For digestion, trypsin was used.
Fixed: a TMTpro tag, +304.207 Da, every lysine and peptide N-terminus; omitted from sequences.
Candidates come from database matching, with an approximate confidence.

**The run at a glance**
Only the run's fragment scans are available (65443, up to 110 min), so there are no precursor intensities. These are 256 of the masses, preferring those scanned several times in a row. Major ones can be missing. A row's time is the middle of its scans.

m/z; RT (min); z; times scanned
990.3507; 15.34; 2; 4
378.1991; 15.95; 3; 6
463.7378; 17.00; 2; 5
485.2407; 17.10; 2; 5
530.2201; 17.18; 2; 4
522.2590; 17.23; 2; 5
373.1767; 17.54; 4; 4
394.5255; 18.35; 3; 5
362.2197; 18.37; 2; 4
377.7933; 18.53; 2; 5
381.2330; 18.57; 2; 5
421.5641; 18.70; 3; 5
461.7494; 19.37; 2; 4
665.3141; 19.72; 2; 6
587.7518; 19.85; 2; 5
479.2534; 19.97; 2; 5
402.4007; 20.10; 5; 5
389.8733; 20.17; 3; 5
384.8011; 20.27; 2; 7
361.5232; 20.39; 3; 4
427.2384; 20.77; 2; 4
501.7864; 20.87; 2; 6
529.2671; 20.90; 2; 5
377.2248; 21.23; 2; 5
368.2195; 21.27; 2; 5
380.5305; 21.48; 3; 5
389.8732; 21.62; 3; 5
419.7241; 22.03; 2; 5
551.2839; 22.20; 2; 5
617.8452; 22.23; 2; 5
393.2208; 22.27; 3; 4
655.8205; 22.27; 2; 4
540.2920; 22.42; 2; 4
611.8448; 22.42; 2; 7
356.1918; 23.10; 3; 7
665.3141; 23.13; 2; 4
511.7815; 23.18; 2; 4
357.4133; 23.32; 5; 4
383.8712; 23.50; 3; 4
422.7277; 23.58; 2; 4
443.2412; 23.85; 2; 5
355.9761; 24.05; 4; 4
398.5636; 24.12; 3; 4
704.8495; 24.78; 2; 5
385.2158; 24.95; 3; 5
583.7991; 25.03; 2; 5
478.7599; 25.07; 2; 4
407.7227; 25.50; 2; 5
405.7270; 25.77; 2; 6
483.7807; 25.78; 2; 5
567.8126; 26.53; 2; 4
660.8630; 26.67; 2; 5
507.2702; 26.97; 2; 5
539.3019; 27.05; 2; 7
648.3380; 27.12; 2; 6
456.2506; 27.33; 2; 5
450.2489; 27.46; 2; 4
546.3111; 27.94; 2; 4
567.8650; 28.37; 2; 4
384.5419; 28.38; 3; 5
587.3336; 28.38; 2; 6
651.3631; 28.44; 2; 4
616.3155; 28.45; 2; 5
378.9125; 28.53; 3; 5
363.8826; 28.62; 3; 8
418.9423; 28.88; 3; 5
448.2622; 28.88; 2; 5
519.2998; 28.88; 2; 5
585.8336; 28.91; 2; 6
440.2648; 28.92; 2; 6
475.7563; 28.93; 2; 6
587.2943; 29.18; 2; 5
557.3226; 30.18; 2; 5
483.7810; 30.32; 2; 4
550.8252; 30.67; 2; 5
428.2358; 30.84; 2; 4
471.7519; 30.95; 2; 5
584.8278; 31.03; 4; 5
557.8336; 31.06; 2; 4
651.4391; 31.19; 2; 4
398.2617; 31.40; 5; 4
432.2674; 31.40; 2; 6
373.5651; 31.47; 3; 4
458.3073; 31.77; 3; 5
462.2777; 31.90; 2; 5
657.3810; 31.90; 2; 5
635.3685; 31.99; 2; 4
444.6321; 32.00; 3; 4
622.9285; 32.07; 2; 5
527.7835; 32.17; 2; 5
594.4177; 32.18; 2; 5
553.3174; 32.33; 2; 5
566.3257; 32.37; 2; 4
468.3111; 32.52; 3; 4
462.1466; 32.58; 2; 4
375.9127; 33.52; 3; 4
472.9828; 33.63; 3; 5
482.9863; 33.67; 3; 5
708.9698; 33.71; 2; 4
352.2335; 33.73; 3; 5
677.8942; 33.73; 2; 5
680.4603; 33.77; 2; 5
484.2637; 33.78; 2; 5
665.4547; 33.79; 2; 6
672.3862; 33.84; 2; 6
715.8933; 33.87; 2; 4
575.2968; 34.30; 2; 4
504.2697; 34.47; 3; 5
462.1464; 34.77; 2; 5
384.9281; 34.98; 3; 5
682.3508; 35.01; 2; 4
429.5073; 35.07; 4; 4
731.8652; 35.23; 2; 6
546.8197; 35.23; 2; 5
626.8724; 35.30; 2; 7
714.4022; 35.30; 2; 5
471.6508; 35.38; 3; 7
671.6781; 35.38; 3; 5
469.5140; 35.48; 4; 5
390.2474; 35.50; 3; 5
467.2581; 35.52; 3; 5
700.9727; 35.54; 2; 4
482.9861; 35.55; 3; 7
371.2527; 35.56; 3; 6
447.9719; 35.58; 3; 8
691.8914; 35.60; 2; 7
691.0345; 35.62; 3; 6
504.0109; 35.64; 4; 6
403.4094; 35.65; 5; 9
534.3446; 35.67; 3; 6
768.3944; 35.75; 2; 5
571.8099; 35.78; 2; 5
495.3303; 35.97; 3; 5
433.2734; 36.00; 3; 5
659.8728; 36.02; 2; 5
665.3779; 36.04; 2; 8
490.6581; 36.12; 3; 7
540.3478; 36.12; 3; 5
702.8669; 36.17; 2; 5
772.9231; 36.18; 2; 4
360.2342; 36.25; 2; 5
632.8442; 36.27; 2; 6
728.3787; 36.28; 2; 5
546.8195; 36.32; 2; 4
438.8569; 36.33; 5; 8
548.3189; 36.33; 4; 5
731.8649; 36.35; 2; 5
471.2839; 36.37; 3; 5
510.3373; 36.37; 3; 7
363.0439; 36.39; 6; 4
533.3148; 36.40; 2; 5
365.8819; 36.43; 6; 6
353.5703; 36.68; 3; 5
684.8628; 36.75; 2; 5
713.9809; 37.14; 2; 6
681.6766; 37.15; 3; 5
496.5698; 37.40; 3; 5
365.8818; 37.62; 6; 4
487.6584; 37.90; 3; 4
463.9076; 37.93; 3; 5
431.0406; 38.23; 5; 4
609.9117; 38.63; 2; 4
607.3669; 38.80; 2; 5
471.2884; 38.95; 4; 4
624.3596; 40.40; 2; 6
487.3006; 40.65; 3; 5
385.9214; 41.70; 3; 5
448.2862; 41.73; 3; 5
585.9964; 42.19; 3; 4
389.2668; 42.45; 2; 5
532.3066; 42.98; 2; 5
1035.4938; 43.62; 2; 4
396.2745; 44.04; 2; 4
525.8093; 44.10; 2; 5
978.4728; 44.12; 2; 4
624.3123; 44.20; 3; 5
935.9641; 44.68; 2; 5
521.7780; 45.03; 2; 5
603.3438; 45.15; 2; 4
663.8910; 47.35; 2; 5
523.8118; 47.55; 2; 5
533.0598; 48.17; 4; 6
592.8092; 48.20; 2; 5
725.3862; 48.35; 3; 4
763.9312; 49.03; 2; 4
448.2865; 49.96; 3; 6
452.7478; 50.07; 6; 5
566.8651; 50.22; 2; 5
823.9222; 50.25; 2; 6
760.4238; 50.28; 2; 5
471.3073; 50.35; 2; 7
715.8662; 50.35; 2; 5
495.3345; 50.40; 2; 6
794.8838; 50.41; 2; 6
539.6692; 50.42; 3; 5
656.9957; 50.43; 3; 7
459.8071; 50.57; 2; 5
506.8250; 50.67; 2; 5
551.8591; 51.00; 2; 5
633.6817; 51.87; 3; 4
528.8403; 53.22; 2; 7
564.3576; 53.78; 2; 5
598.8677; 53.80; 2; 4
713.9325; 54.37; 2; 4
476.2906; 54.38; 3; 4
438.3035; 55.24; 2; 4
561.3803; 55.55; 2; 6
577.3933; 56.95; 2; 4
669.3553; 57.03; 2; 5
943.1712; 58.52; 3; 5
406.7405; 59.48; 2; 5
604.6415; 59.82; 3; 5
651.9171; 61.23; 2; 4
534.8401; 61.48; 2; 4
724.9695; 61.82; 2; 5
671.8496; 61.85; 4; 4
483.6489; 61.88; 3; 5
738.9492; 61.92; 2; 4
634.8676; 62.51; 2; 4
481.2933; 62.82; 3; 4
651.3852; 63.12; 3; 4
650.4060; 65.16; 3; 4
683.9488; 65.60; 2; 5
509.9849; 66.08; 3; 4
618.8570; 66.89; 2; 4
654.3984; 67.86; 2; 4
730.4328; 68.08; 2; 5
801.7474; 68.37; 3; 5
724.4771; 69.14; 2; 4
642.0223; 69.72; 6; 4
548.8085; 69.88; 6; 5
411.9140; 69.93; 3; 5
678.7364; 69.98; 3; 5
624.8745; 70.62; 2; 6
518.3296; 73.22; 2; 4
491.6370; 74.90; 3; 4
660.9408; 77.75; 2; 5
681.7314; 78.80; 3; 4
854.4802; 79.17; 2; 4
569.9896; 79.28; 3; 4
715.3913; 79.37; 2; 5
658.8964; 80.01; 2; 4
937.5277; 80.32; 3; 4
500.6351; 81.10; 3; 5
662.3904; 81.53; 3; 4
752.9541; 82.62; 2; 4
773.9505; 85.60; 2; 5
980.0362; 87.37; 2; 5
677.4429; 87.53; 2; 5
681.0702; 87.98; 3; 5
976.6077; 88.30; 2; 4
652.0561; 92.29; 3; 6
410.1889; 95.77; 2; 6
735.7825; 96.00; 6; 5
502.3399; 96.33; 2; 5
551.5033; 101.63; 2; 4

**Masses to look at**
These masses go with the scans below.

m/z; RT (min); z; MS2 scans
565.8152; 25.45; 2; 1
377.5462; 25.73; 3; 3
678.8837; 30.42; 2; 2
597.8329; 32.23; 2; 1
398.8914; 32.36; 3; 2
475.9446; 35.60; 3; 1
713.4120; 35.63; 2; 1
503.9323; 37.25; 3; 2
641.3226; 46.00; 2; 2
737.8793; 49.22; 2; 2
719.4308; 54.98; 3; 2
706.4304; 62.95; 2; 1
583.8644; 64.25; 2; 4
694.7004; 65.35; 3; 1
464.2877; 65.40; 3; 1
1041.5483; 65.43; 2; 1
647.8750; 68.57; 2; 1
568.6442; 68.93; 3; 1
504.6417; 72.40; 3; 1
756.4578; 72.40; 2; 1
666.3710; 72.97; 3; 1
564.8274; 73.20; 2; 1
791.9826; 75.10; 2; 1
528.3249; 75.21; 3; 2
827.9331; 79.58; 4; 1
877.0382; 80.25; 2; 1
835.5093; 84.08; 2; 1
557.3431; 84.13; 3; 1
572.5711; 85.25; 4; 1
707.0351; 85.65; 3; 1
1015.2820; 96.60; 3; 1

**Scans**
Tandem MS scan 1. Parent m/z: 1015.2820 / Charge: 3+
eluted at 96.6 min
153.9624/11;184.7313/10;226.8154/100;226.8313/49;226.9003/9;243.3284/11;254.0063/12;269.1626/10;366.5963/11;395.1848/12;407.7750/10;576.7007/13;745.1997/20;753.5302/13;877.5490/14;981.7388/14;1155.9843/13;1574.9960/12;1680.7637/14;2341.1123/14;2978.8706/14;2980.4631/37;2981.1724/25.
Likeliest peptide: no confident match

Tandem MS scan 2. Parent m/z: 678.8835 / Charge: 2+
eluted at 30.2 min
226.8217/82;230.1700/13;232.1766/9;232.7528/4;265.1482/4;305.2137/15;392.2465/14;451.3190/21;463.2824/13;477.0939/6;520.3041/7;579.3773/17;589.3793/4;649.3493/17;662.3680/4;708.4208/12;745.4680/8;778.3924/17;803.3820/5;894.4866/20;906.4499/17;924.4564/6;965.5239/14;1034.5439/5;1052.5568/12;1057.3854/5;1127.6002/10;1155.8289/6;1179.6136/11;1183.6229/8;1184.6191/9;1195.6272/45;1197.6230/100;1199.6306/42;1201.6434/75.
Likeliest peptide: SAGEEQK, 99%
Ions assigned: 305.2137 = intact tag, 392.2465 = b1, 451.3190 = y1, 463.2824 = b2, 520.3041 = b3, 579.3773 = y2, 649.3493 = b4, 708.4208 = y3, 778.3924 = b5, 894.4866 = y5, 906.4499 = b6, 965.5239 = y6

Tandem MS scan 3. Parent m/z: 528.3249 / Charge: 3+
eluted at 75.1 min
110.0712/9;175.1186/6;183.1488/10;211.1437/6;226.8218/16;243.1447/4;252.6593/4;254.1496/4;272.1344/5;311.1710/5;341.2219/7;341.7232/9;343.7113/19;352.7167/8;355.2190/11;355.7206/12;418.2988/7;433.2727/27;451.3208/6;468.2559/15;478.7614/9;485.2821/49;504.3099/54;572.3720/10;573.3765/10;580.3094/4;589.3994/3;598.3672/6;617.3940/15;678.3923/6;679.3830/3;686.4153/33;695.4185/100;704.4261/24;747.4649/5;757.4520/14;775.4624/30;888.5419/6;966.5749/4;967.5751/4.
Likeliest peptide: QALSALPLPVNR, 99%
Ions assigned: 175.1186 = y1, 183.1488 = int LP-CO, 211.1437 = int LP, 243.1447 = y4^2, 272.1344 = y2-NH3, 311.1710 = int PVN, 433.2727 = b1, 468.2559 = y4-NH3, 485.2821 = y4, 504.3099 = b2, 589.3994 = a3, 598.3672 = y5, 617.3940 = b3, 678.3923 = y6-NH3, 686.4153 = b4-H2O, 695.4185 = y6, 704.4261 = b4, 747.4649 = a5, 757.4520 = b5-H2O, 775.4624 = b5, 888.5419 = b6, 966.5749 = y9, 967.5751 = y9+i

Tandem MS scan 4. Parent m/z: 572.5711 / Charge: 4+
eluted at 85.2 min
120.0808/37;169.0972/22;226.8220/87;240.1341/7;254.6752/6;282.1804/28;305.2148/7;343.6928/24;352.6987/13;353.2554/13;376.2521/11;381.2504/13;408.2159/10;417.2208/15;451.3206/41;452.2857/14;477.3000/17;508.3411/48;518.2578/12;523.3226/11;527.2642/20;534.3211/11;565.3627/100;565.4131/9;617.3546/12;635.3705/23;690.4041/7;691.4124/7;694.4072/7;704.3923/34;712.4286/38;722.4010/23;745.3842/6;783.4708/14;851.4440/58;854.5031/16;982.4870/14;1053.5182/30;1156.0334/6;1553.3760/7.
Likeliest peptide: ATGTSEMAPALVAAFGGK, 99%
Ions assigned: 120.0808 = F immonium, 169.0972 = int AP, 240.1341 = int APA, 254.6752 = y2^2, 282.1804 = int PAL, 305.2148 = intact tag, 376.2521 = b1, 381.2504 = int PALV, 451.3206 = y1, 452.2857 = int PALVA, 477.3000 = b2, 508.3411 = y2, 523.3226 = int PALVAA, 534.3211 = b3, 565.3627 = y3, 617.3546 = b4-H2O, 635.3705 = b4, 694.4072 = a5, 704.3923 = b5-H2O, 712.4286 = y4, 722.4010 = b5, 783.4708 = y5, 851.4440 = b6, 854.5031 = y6, 982.4870 = b7, 1053.5182 = b8

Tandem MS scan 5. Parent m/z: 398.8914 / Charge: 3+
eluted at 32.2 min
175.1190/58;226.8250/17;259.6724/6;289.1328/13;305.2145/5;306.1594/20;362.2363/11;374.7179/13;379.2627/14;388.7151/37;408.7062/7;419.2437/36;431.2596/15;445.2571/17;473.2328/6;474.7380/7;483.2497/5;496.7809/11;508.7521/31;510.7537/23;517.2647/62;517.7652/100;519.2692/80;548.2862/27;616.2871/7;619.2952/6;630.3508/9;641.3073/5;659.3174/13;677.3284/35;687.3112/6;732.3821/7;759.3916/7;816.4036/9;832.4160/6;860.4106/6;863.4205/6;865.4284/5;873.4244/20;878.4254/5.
Likeliest peptide: GREELMR, 99%
Ions assigned: 175.1190 = y1, 259.6724 = b2^2, 289.1328 = y2-NH3, 305.2145 = intact tag, 306.1594 = y2, 362.2363 = b1, 388.7151 = b4^2, 408.7062 = y6-NH3^2, 419.2437 = y3, 445.2571 = b5^2, 548.2862 = y4, 630.3508 = b3-NH3, 659.3174 = y5-H2O, 677.3284 = y5, 759.3916 = b4-NH3, 816.4036 = y6-NH3

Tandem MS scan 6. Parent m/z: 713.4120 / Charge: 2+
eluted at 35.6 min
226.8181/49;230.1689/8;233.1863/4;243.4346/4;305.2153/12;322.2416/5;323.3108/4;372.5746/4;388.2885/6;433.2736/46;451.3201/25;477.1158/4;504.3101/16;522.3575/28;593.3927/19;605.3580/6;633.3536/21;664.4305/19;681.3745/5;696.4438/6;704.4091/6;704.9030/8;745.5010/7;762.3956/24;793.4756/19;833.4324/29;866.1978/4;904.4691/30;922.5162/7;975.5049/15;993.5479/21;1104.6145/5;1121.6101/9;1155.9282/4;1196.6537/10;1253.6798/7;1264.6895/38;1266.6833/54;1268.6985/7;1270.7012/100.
Likeliest peptide: QAEEAAAK, 99%
Ions assigned: 305.2153 = intact tag, 433.2736 = b1, 451.3201 = y1, 504.3101 = b2, 522.3575 = y2, 593.3927 = y3, 605.3580 = a3, 633.3536 = b3, 664.4305 = y4, 704.4091 = prec-H2O^2, 704.9030 = prec-NH3^2, 762.3956 = b4, 793.4756 = y5, 833.4324 = b5, 904.4691 = b6, 922.5162 = y6, 975.5049 = b7, 993.5479 = y7

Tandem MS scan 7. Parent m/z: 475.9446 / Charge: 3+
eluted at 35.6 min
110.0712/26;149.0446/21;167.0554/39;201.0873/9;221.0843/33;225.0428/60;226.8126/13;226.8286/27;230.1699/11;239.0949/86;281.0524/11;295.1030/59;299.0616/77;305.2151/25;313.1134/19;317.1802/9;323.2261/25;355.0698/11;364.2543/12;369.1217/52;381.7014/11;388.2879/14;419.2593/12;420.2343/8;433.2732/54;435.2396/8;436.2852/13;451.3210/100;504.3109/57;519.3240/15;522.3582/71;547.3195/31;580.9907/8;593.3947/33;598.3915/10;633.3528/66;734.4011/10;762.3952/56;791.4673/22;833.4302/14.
Same neutral mass as scan 6, at another charge and at about the same time. The peaks in common include that scan's b1, b2, b3, b4, b5, y1, y2 and y3.
Likeliest peptide: QAEEAAAK, 99%
Ions assigned: 305.2151 = intact tag, 433.2732 = b1, 451.3210 = y1, 504.3109 = b2, 522.3582 = y2, 593.3947 = y3, 633.3528 = b3, 734.4011 = a4, 762.3952 = b4, 833.4302 = b5

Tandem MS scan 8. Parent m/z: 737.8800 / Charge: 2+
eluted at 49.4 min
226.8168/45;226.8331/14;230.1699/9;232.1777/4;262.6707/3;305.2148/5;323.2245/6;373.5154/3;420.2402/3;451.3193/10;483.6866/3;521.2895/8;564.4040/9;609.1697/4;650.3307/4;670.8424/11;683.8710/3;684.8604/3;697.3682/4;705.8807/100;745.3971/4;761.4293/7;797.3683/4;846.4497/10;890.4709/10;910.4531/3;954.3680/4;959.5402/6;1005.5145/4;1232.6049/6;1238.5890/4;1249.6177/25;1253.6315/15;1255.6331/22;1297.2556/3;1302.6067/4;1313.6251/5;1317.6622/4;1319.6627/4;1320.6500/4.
Likeliest peptide: TDEM[Oxidation]LIYNR, 90%
Ions assigned: 305.2148 = intact tag, 521.2895 = b2, 650.3307 = b3, 705.8807 = prec-CH4SO^2, 761.4293 = y6-CH4SO, 797.3683 = b4, 846.4497 = b5-CH4SO, 890.4709 = y7-CH4SO, 910.4531 = b5, 959.5402 = b6-CH4SO, 1005.5145 = b6-H2O

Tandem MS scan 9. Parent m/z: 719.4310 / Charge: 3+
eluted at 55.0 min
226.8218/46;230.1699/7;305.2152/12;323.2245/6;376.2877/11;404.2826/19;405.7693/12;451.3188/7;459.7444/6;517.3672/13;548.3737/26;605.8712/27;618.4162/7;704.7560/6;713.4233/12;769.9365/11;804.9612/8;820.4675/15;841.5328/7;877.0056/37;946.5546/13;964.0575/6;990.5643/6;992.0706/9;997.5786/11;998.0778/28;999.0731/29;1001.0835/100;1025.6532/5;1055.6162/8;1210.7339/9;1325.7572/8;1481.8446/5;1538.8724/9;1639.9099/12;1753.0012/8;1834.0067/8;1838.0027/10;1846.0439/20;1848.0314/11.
Likeliest peptide: VLTGGVDANALHRPK, 99%
Ions assigned: 305.2152 = intact tag, 376.2877 = a1, 404.2826 = b1, 451.3188 = y1, 517.3672 = b2, 548.3737 = y2, 605.8712 = y8^2, 618.4162 = b3, 713.4233 = prec-H2O^3, 769.9365 = y12^2, 804.9612 = b13^2, 820.4675 = y13^2, 841.5328 = y4, 877.0056 = y14^2, 946.5546 = b7, 1025.6532 = y6, 1210.7339 = y8, 1325.7572 = y9, 1481.8446 = y11, 1538.8724 = y12, 1639.9099 = y13, 1753.0012 = y14

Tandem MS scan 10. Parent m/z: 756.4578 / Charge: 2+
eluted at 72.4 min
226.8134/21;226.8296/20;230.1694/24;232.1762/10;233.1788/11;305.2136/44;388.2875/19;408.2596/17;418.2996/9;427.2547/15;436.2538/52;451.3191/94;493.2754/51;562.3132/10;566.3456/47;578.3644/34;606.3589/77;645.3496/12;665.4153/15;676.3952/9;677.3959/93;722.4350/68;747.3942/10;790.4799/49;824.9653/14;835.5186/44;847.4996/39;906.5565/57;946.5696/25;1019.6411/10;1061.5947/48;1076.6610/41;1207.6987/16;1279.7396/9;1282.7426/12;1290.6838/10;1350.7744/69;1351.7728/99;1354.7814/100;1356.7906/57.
Likeliest peptide: MGIALGVDK, 99%
Ions assigned: 305.2136 = intact tag, 408.2596 = a1, 436.2538 = b1, 451.3191 = y1, 493.2754 = b2, 566.3456 = y2, 578.3644 = a3, 606.3589 = b3, 665.4153 = y3, 677.3959 = b4, 722.4350 = y4, 790.4799 = b5, 835.5186 = y5, 847.4996 = b6, 906.5565 = y6, 946.5696 = b7, 1019.6411 = y7, 1061.5947 = b8, 1076.6610 = y8

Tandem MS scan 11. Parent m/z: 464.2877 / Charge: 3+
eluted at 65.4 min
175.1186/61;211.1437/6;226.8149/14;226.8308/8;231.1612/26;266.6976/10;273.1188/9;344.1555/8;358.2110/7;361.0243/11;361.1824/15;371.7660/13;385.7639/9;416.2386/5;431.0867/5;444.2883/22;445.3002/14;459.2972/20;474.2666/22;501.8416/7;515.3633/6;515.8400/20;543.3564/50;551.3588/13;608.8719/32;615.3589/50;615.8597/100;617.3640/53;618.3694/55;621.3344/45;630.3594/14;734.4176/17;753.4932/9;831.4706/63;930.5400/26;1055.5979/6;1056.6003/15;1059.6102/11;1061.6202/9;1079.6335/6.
Likeliest peptide: RVPLFLADR, 99%
Ions assigned: 175.1186 = y1, 211.1437 = int PL, 231.1612 = b1^2, 273.1188 = y2-NH3, 344.1555 = y3-NH3, 358.2110 = int PLF, 361.1824 = y3, 385.7639 = b4^2, 416.2386 = y7^2, 459.2972 = b5^2, 474.2666 = y4, 515.8400 = b6^2, 543.3564 = b2-NH3, 551.3588 = b7^2, 608.8719 = b8^2, 621.3344 = y5, 734.4176 = y6, 753.4932 = b4-NH3, 831.4706 = y7, 930.5400 = y8

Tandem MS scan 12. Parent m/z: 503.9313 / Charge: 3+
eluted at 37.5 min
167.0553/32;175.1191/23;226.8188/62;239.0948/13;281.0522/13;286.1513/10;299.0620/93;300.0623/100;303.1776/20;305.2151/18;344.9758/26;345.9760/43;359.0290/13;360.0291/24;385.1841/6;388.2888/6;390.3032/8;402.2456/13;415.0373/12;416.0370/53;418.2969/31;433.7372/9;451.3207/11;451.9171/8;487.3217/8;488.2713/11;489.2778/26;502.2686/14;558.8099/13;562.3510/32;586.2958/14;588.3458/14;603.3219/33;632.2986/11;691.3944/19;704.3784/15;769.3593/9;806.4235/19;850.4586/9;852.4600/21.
Likeliest peptide: LSGEDTNSVQR, 99%
Ions assigned: 175.1191 = y1, 286.1513 = y2-NH3, 303.1776 = y2, 305.2151 = intact tag, 390.3032 = a1, 402.2456 = y3, 418.2969 = b1, 487.3217 = b2-H2O, 489.2778 = y4, 562.3510 = b3, 586.2958 = y5-NH3, 603.3219 = y5, 691.3944 = b4, 806.4235 = b5

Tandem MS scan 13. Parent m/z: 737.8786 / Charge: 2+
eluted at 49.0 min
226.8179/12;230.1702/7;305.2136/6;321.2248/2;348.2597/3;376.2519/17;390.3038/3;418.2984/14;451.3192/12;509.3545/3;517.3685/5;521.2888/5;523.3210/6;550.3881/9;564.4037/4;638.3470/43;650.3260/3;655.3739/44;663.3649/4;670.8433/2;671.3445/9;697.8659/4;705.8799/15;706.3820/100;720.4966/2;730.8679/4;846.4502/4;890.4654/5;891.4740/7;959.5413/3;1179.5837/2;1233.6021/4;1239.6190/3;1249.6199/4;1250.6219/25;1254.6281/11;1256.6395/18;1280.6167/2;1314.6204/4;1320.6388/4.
Likeliest peptide: TDEM[Oxidation]LIYNR, 85%
Ions assigned: 305.2136 = intact tag, 521.2888 = b2, 650.3260 = b3, 705.8799 = prec-CH4SO^2, 846.4502 = b5-CH4SO, 959.5413 = b6-CH4SO

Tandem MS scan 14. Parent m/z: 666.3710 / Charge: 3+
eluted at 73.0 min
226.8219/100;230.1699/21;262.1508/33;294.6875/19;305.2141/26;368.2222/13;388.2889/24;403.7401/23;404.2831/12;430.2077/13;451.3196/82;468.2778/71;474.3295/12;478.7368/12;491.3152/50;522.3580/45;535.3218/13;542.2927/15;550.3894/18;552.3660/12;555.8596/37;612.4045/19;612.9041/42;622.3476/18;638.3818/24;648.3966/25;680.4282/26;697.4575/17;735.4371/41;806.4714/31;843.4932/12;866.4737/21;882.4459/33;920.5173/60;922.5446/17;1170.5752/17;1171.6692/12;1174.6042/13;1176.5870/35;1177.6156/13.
Likeliest peptide: SVPFANYAYSAAK, 98%
Ions assigned: 305.2141 = intact tag, 430.2077 = int PFAN, 451.3196 = y1, 491.3152 = b2, 522.3580 = y2, 680.4282 = y4, 735.4371 = b4, 806.4714 = b5, 843.4932 = y5, 920.5173 = b6, 1174.6042 = y8-NH3

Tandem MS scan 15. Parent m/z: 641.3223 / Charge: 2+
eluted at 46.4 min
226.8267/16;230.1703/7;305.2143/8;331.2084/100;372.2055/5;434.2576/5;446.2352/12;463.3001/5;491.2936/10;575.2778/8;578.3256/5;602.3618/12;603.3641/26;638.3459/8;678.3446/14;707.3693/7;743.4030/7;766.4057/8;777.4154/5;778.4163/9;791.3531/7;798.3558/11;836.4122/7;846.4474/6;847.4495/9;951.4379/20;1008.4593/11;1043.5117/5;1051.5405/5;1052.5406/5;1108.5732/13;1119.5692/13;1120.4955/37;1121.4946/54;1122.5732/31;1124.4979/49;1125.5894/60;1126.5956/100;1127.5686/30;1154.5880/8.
Likeliest peptide: WSEEDGVR, 99%
Ions assigned: 305.2143 = intact tag, 331.2084 = y3, 446.2352 = y4, 463.3001 = a1, 491.2936 = b1, 575.2778 = y5, 578.3256 = b2, 707.3693 = b3, 791.3531 = y7, 836.4122 = b4, 951.4379 = b5, 1008.4593 = b6

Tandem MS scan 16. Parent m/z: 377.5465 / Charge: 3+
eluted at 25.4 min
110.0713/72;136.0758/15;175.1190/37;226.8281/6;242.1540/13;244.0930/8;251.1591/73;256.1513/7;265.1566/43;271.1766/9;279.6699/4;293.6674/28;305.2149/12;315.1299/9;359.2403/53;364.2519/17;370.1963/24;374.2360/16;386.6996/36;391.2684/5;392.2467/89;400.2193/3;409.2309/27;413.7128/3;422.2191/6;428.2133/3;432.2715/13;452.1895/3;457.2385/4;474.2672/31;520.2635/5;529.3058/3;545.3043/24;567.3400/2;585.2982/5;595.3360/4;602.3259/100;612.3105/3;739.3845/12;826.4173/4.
Likeliest peptide: SHGADALR, 99%
Ions assigned: 110.0713 = H immonium, 175.1190 = y1, 244.0930 = int GAD, 256.1513 = b2-H2O^2, 265.1566 = b2^2, 271.1766 = y2-NH3, 293.6674 = b3^2, 305.2149 = intact tag, 315.1299 = int GADA, 359.2403 = y3, 364.2519 = a1, 370.1963 = y7^2, 386.6996 = b5^2, 392.2467 = b1, 422.2191 = b6^2, 457.2385 = y4-NH3, 474.2672 = y4, 529.3058 = b2, 545.3043 = y5, 585.2982 = y6-NH3, 602.3259 = y6, 739.3845 = y7

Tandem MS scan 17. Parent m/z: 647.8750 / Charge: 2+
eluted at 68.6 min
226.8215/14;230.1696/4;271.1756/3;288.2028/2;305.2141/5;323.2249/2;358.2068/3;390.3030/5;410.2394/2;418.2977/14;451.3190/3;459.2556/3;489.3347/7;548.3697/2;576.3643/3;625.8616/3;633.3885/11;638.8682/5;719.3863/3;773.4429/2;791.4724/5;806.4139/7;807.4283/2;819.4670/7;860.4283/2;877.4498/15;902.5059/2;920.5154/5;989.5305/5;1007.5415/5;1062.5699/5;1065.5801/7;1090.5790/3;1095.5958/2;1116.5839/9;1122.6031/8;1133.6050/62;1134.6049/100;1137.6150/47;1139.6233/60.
Likeliest peptide: LASGWTSLR, 99%
Ions assigned: 271.1756 = y2-NH3, 288.2028 = y2, 305.2141 = intact tag, 358.2068 = y3-NH3, 390.3030 = a1, 418.2977 = b1, 459.2556 = y4-NH3, 489.3347 = b2, 548.3697 = a3, 576.3643 = b3, 633.3885 = b4, 638.8682 = prec-H2O^2, 719.3863 = y6, 791.4724 = a5, 806.4139 = y7, 819.4670 = b5, 860.4283 = y8-NH3, 877.4498 = y8, 902.5059 = b6-H2O, 920.5154 = b6, 989.5305 = b7-H2O, 1007.5415 = b7

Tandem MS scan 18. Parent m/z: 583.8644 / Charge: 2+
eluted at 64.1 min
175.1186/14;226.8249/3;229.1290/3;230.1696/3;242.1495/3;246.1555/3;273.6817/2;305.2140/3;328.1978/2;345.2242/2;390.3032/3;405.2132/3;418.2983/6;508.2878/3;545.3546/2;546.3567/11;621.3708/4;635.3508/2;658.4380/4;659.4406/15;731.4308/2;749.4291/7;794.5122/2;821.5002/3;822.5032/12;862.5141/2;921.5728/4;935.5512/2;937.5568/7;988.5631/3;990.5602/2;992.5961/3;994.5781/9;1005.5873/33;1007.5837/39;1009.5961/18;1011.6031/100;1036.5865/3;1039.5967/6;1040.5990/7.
Likeliest peptide: IQLYVAR, 99%
Ions assigned: 175.1186 = y1, 229.1290 = y2-NH3, 246.1555 = y2, 305.2140 = intact tag, 328.1978 = y3-NH3, 345.2242 = y3, 390.3032 = a1, 405.2132 = int QLY, 418.2983 = b1, 508.2878 = y4, 546.3567 = b2, 621.3708 = y5, 659.4406 = b3, 749.4291 = y6, 794.5122 = a4, 822.5032 = b4, 921.5728 = b5

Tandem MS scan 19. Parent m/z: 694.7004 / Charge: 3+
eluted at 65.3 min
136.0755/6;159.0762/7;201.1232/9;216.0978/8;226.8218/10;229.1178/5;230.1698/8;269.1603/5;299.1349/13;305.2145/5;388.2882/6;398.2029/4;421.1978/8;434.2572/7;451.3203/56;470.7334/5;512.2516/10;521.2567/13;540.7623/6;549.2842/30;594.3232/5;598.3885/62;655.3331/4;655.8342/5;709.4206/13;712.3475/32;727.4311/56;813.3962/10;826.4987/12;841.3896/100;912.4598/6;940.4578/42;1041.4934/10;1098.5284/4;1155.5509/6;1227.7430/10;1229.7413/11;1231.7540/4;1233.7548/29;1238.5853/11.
Likeliest peptide: EDYEVTGGTVEFK, 99%
Ions assigned: 136.0755 = Y immonium, 159.0762 = int TG, 201.1232 = int VT, 216.0978 = int TGG, 229.1178 = int EV, 305.2145 = intact tag, 434.2572 = b1, 451.3203 = y1, 549.2842 = b2, 598.3885 = y2, 709.4206 = y3-H2O, 712.3475 = b3, 727.4311 = y3, 813.3962 = a4, 826.4987 = y4, 841.3896 = b4, 912.4598 = a5, 940.4578 = b5, 1098.5284 = b7, 1155.5509 = b8, 1238.5853 = b9-H2O

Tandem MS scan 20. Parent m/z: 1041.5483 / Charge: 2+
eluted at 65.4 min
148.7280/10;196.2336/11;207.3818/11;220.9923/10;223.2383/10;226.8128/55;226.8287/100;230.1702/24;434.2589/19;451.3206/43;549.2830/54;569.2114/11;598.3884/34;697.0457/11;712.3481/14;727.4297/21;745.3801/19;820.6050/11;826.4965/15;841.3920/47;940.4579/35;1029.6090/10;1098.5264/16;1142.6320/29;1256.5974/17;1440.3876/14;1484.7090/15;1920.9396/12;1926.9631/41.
The same neutral mass as scan 19, in a different charge state and at about the same time. Shared peaks include scan 19's b3, b4, b5, b7, y1, y2, y3 and y4.
Likeliest peptide: EDYEVTGGTVEFK, 99%
Ions assigned: 434.2589 = b1, 451.3206 = y1, 549.2830 = b2, 598.3884 = y2, 712.3481 = b3, 727.4297 = y3, 826.4965 = y4, 841.3920 = b4, 940.4579 = b5, 1098.5264 = b7, 1142.6320 = y8, 1256.5974 = b9, 1484.7090 = b11

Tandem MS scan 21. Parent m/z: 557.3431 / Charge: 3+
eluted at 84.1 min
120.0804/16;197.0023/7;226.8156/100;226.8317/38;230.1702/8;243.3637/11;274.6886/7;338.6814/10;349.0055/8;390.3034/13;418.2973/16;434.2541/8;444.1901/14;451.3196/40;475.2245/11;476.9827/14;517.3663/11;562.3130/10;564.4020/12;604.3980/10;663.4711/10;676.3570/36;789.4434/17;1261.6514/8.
Likeliest peptide: EQNIFAVLK, 99%
Ions assigned: 120.0804 = F immonium, 434.2541 = b1, 451.3196 = y1, 562.3130 = b2, 564.4020 = y2, 663.4711 = y3, 676.3570 = b3, 789.4434 = b4

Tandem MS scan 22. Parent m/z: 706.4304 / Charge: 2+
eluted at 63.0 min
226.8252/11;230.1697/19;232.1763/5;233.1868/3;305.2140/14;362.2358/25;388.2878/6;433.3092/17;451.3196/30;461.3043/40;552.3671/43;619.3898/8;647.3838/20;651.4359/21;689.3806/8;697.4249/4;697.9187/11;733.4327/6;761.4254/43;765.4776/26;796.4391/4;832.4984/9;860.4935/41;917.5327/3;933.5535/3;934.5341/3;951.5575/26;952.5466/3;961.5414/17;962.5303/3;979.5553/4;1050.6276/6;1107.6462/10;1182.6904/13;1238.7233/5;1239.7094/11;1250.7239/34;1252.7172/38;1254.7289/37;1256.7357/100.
Likeliest peptide: GVWNVTK, 99%
Ions assigned: 305.2140 = intact tag, 362.2358 = b1, 433.3092 = a2, 451.3196 = y1, 461.3043 = b2, 552.3671 = y2, 619.3898 = a3, 647.3838 = b3, 651.4359 = y3, 697.4249 = prec-H2O^2, 697.9187 = prec-NH3^2, 733.4327 = a4, 761.4254 = b4, 765.4776 = y4, 832.4984 = a5, 860.4935 = b5, 933.5535 = y5-H2O, 934.5341 = y5-NH3, 951.5575 = y5, 961.5414 = b6, 1050.6276 = y6

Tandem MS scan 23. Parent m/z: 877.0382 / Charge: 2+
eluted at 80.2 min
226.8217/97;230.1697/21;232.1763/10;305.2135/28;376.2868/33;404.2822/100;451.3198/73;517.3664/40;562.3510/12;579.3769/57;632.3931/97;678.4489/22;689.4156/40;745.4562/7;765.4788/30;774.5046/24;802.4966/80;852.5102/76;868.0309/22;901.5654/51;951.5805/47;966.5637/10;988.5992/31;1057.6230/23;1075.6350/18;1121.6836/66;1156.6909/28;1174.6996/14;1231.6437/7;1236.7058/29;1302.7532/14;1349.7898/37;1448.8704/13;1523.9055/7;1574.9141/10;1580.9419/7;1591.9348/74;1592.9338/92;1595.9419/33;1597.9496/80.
Likeliest peptide: VLDGIVSSVQK, 99%
Ions assigned: 305.2135 = intact tag, 376.2868 = a1, 404.2822 = b1, 451.3198 = y1, 517.3664 = b2, 562.3510 = y2-NH3, 579.3769 = y2, 632.3931 = b3, 678.4489 = y3, 689.4156 = b4, 765.4788 = y4, 774.5046 = a5, 802.4966 = b5, 852.5102 = y5, 868.0309 = prec-H2O^2, 901.5654 = b6, 951.5805 = y6, 988.5992 = b7, 1057.6230 = b8-H2O, 1075.6350 = b8, 1121.6836 = y8, 1156.6909 = b9-H2O, 1174.6996 = b9, 1236.7058 = y9, 1302.7532 = b10, 1349.7898 = y10

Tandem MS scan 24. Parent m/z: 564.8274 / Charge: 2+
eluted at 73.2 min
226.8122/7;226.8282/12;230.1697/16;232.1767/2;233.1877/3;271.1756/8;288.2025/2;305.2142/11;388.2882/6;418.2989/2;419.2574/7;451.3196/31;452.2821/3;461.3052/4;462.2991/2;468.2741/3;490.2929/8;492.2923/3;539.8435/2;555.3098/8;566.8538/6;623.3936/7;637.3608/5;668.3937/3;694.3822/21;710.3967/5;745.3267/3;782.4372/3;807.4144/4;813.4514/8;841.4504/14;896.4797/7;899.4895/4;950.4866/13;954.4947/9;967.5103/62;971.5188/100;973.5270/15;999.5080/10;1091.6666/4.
Likeliest peptide: NAFGFLR, 95%
Ions assigned: 271.1756 = y2-NH3, 288.2025 = y2, 305.2142 = intact tag, 419.2574 = b1, 462.2991 = a2, 490.2929 = b2, 492.2923 = y4, 637.3608 = b3, 694.3822 = b4, 710.3967 = y6, 813.4514 = a5, 841.4504 = b5

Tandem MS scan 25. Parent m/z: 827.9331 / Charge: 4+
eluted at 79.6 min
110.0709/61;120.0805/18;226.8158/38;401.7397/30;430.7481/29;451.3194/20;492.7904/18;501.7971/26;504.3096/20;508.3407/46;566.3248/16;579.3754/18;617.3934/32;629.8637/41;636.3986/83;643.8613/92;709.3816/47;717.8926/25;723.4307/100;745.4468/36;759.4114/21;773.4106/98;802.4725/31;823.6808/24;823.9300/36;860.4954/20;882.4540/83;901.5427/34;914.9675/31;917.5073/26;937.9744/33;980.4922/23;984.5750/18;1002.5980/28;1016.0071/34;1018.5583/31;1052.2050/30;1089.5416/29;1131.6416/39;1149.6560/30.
Likeliest peptide: QALQGVTFHMQPGEMAFLTGHSGAGK, 99%
Ions assigned: 110.0709 = H immonium, 120.0805 = F immonium, 430.7481 = y6^2, 451.3194 = y1, 504.3096 = b2, 508.3407 = y2, 566.3248 = y9^2, 579.3754 = y3, 617.3934 = b3, 636.3986 = y4, 643.8613 = b9^2, 709.3816 = b10^2, 723.4307 = y5, 745.4468 = b4, 773.4106 = b11^2, 802.4725 = b5, 823.6808 = prec-NH3^4, 823.9300 = prec-NH3^4+i, 860.4954 = y6, 882.4540 = y15^2, 901.5427 = b6, 914.9675 = b14^2, 917.5073 = y7, 937.9744 = y16-NH3^2, 980.4922 = b15^2, 984.5750 = b7-H2O, 1002.5980 = b7, 1016.0071 = b16^2, 1018.5583 = y8, 1089.5416 = b17^2, 1131.6416 = y9, 1149.6560 = b8

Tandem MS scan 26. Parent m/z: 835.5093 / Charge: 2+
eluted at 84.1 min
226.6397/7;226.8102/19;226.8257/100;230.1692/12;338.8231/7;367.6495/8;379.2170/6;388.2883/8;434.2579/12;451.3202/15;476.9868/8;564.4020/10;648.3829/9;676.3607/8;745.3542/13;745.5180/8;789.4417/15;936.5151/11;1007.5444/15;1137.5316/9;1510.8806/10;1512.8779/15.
The same neutral mass as scan 21, in a different charge state and at about the same time. The peaks in common include that scan's b1, b3, b4, y1 and y2.
Likeliest peptide: EQNIFAVLK, 99%
Ions assigned: 434.2579 = b1, 451.3202 = y1, 564.4020 = y2, 676.3607 = b3, 789.4417 = b4, 936.5151 = b5, 1007.5444 = b6

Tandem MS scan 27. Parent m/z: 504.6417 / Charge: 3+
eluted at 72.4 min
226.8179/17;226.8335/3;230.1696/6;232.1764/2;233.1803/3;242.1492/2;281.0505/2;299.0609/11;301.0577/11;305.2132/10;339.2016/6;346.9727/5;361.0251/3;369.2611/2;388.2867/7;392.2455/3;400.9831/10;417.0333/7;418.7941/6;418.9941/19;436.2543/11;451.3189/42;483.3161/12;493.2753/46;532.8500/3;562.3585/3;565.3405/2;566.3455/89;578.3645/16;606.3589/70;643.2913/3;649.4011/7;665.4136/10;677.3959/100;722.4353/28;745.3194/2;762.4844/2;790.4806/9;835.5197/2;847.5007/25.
Same neutral mass as scan 10, at another charge and at about the same time. The peaks in common include scan 10's b4, b5, b6, y1, y2, y3, y4 and y5.
Likeliest peptide: MGIALGVDK, 99%
Ions assigned: 242.1492 = int GIA, 305.2132 = intact tag, 436.2543 = b1, 451.3189 = y1, 493.2753 = b2, 566.3455 = y2, 578.3645 = a3, 606.3589 = b3, 649.4011 = a4, 665.4136 = y3, 677.3959 = b4, 722.4353 = y4, 762.4844 = a5, 790.4806 = b5, 835.5197 = y5, 847.5007 = b6

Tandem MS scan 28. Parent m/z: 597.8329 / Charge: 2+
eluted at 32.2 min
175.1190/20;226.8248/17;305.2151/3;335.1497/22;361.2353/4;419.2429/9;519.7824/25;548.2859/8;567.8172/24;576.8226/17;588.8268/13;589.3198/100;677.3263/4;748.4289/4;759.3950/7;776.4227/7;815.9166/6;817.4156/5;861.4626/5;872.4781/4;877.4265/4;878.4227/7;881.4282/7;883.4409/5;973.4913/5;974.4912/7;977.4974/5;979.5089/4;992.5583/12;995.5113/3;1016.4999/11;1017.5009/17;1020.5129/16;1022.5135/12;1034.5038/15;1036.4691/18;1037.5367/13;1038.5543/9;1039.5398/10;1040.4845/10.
Same neutral mass as scan 5, in a different charge state and at about the same time. The peaks in common include scan 5's y1, y3, y4 and y5.
Likeliest peptide: GREELMR, 95%
Ions assigned: 175.1190 = y1, 305.2151 = intact tag, 419.2429 = y3, 548.2859 = y4, 588.8268 = prec-H2O^2, 589.3198 = prec-NH3^2, 677.3263 = y5, 748.4289 = a4, 759.3950 = b4-NH3, 776.4227 = b4, 872.4781 = b5-NH3

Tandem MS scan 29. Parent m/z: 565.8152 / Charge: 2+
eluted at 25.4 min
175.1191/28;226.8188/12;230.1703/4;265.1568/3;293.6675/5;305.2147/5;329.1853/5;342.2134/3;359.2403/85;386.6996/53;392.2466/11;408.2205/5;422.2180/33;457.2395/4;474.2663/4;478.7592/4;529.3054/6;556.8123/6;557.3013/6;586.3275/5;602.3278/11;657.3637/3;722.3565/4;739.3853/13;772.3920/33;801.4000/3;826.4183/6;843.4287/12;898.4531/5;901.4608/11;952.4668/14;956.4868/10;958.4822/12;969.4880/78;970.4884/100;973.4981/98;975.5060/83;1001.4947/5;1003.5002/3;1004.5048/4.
The same neutral mass as scan 16, in a different charge state and at about the same time. Shared peaks include scan 16's b2, b5^2, b6^2, y1, y3, y4, y6 and y7.
Likeliest peptide: SHGADALR, 99%
Ions assigned: 175.1191 = y1, 305.2147 = intact tag, 329.1853 = b4^2, 342.2134 = y3-NH3, 359.2403 = y3, 386.6996 = b5^2, 392.2466 = b1, 422.2180 = b6^2, 457.2395 = y4-NH3, 474.2663 = y4, 478.7592 = b7^2, 529.3054 = b2, 556.8123 = prec-H2O^2, 557.3013 = prec-NH3^2, 586.3275 = b3, 602.3278 = y6, 657.3637 = b4, 722.3565 = y7-NH3, 739.3853 = y7, 772.3920 = b5, 843.4287 = b6

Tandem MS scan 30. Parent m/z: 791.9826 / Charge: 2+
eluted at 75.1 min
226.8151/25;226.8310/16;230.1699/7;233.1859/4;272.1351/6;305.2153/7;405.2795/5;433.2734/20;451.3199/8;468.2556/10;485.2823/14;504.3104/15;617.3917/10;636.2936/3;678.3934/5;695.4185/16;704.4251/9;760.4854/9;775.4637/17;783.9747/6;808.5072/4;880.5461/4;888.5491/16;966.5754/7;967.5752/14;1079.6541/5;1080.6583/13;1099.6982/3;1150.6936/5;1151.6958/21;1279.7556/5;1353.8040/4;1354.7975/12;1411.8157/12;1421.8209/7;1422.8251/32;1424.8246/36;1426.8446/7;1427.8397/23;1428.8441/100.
The same neutral mass as scan 3, in a different charge state and at about the same time. The peaks in common include scan 3's b2, b3, b4, b5, b6, y4, y6 and y9.
Likeliest peptide: QALSALPLPVNR, 99%
Ions assigned: 272.1351 = y2-NH3, 305.2153 = intact tag, 405.2795 = a1, 433.2734 = b1, 468.2556 = y4-NH3, 485.2823 = y4, 504.3104 = b2, 617.3917 = b3, 678.3934 = y6-NH3, 695.4185 = y6, 704.4251 = b4, 775.4637 = b5, 808.5072 = y7, 888.5491 = b6, 966.5754 = y9, 1079.6541 = y10, 1150.6936 = y11

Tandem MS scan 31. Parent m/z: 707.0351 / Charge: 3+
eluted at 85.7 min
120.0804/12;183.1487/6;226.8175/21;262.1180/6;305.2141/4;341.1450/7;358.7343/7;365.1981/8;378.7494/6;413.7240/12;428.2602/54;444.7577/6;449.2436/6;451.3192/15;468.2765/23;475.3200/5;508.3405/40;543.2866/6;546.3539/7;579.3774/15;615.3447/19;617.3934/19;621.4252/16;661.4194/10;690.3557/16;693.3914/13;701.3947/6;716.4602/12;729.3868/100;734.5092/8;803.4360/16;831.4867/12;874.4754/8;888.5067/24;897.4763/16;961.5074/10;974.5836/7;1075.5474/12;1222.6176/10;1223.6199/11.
Likeliest peptide: YFNPAFNSAIFDGPVR, 99%
Ions assigned: 120.0804 = F immonium, 262.1180 = int FN, 305.2141 = intact tag, 428.2602 = y4, 468.2765 = b1, 543.2866 = y5, 615.3447 = b2, 690.3557 = y6, 701.3947 = a3, 729.3868 = b3, 803.4360 = y7, 874.4754 = y8, 897.4763 = b5, 961.5074 = y9, 1075.5474 = y10, 1222.6176 = y11, 1223.6199 = y11+i

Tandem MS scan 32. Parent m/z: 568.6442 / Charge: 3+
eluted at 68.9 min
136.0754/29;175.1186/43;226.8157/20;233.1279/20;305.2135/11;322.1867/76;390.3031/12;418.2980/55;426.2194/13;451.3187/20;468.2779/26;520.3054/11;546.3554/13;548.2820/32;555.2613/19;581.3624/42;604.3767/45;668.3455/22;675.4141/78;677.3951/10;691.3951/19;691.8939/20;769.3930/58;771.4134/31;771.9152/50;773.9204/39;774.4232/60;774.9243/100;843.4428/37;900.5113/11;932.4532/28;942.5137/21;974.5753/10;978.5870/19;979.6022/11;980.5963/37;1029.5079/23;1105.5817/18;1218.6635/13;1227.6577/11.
Likeliest peptide: LWAPYTIENHR, 99%
Ions assigned: 136.0754 = Y immonium, 175.1186 = y1, 305.2135 = intact tag, 390.3031 = a1, 418.2980 = b1, 426.2194 = y3, 555.2613 = y4, 604.3767 = b2, 668.3455 = y5, 675.4141 = b3, 769.3930 = y6, 932.4532 = y7, 1029.5079 = y8

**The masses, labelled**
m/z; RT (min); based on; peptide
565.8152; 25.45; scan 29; SHGADALR
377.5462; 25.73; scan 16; SHGADALR
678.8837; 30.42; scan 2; SAGEEQK
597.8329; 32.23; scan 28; GREELMR
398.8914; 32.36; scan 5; GREELMR
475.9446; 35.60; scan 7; QAEEAAAK
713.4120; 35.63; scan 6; QAEEAAAK
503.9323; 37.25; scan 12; LSGEDTNSVQR
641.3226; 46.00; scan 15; WSEEDGVR
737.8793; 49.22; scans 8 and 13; TDEM[Oxidation]LIYNR
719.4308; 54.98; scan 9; VLTGGVDANALHRPK
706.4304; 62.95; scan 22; GVWNVTK
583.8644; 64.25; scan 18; IQLYVAR
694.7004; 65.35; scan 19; EDYEVTGGTVEFK
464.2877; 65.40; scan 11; RVPLFLADR
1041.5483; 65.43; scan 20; EDYEVTGGTVEFK
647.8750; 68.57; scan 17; LASGWTSLR
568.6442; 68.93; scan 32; LWAPYTIENHR
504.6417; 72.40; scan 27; MGIALGVDK
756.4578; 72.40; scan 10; MGIALGVDK
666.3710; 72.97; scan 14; SVPFANYAYSAAK
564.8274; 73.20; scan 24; NAFGFLR
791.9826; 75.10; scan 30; QALSALPLPVNR
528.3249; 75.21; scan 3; QALSALPLPVNR
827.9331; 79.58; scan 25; QALQGVTFHMQPGEMAFLTGHSGAGK
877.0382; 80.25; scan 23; VLDGIVSSVQK
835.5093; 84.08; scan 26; EQNIFAVLK
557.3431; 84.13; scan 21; EQNIFAVLK
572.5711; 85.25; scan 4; ATGTSEMAPALVAAFGGK
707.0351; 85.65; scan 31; YFNPAFNSAIFDGPVR
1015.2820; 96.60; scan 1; not assigned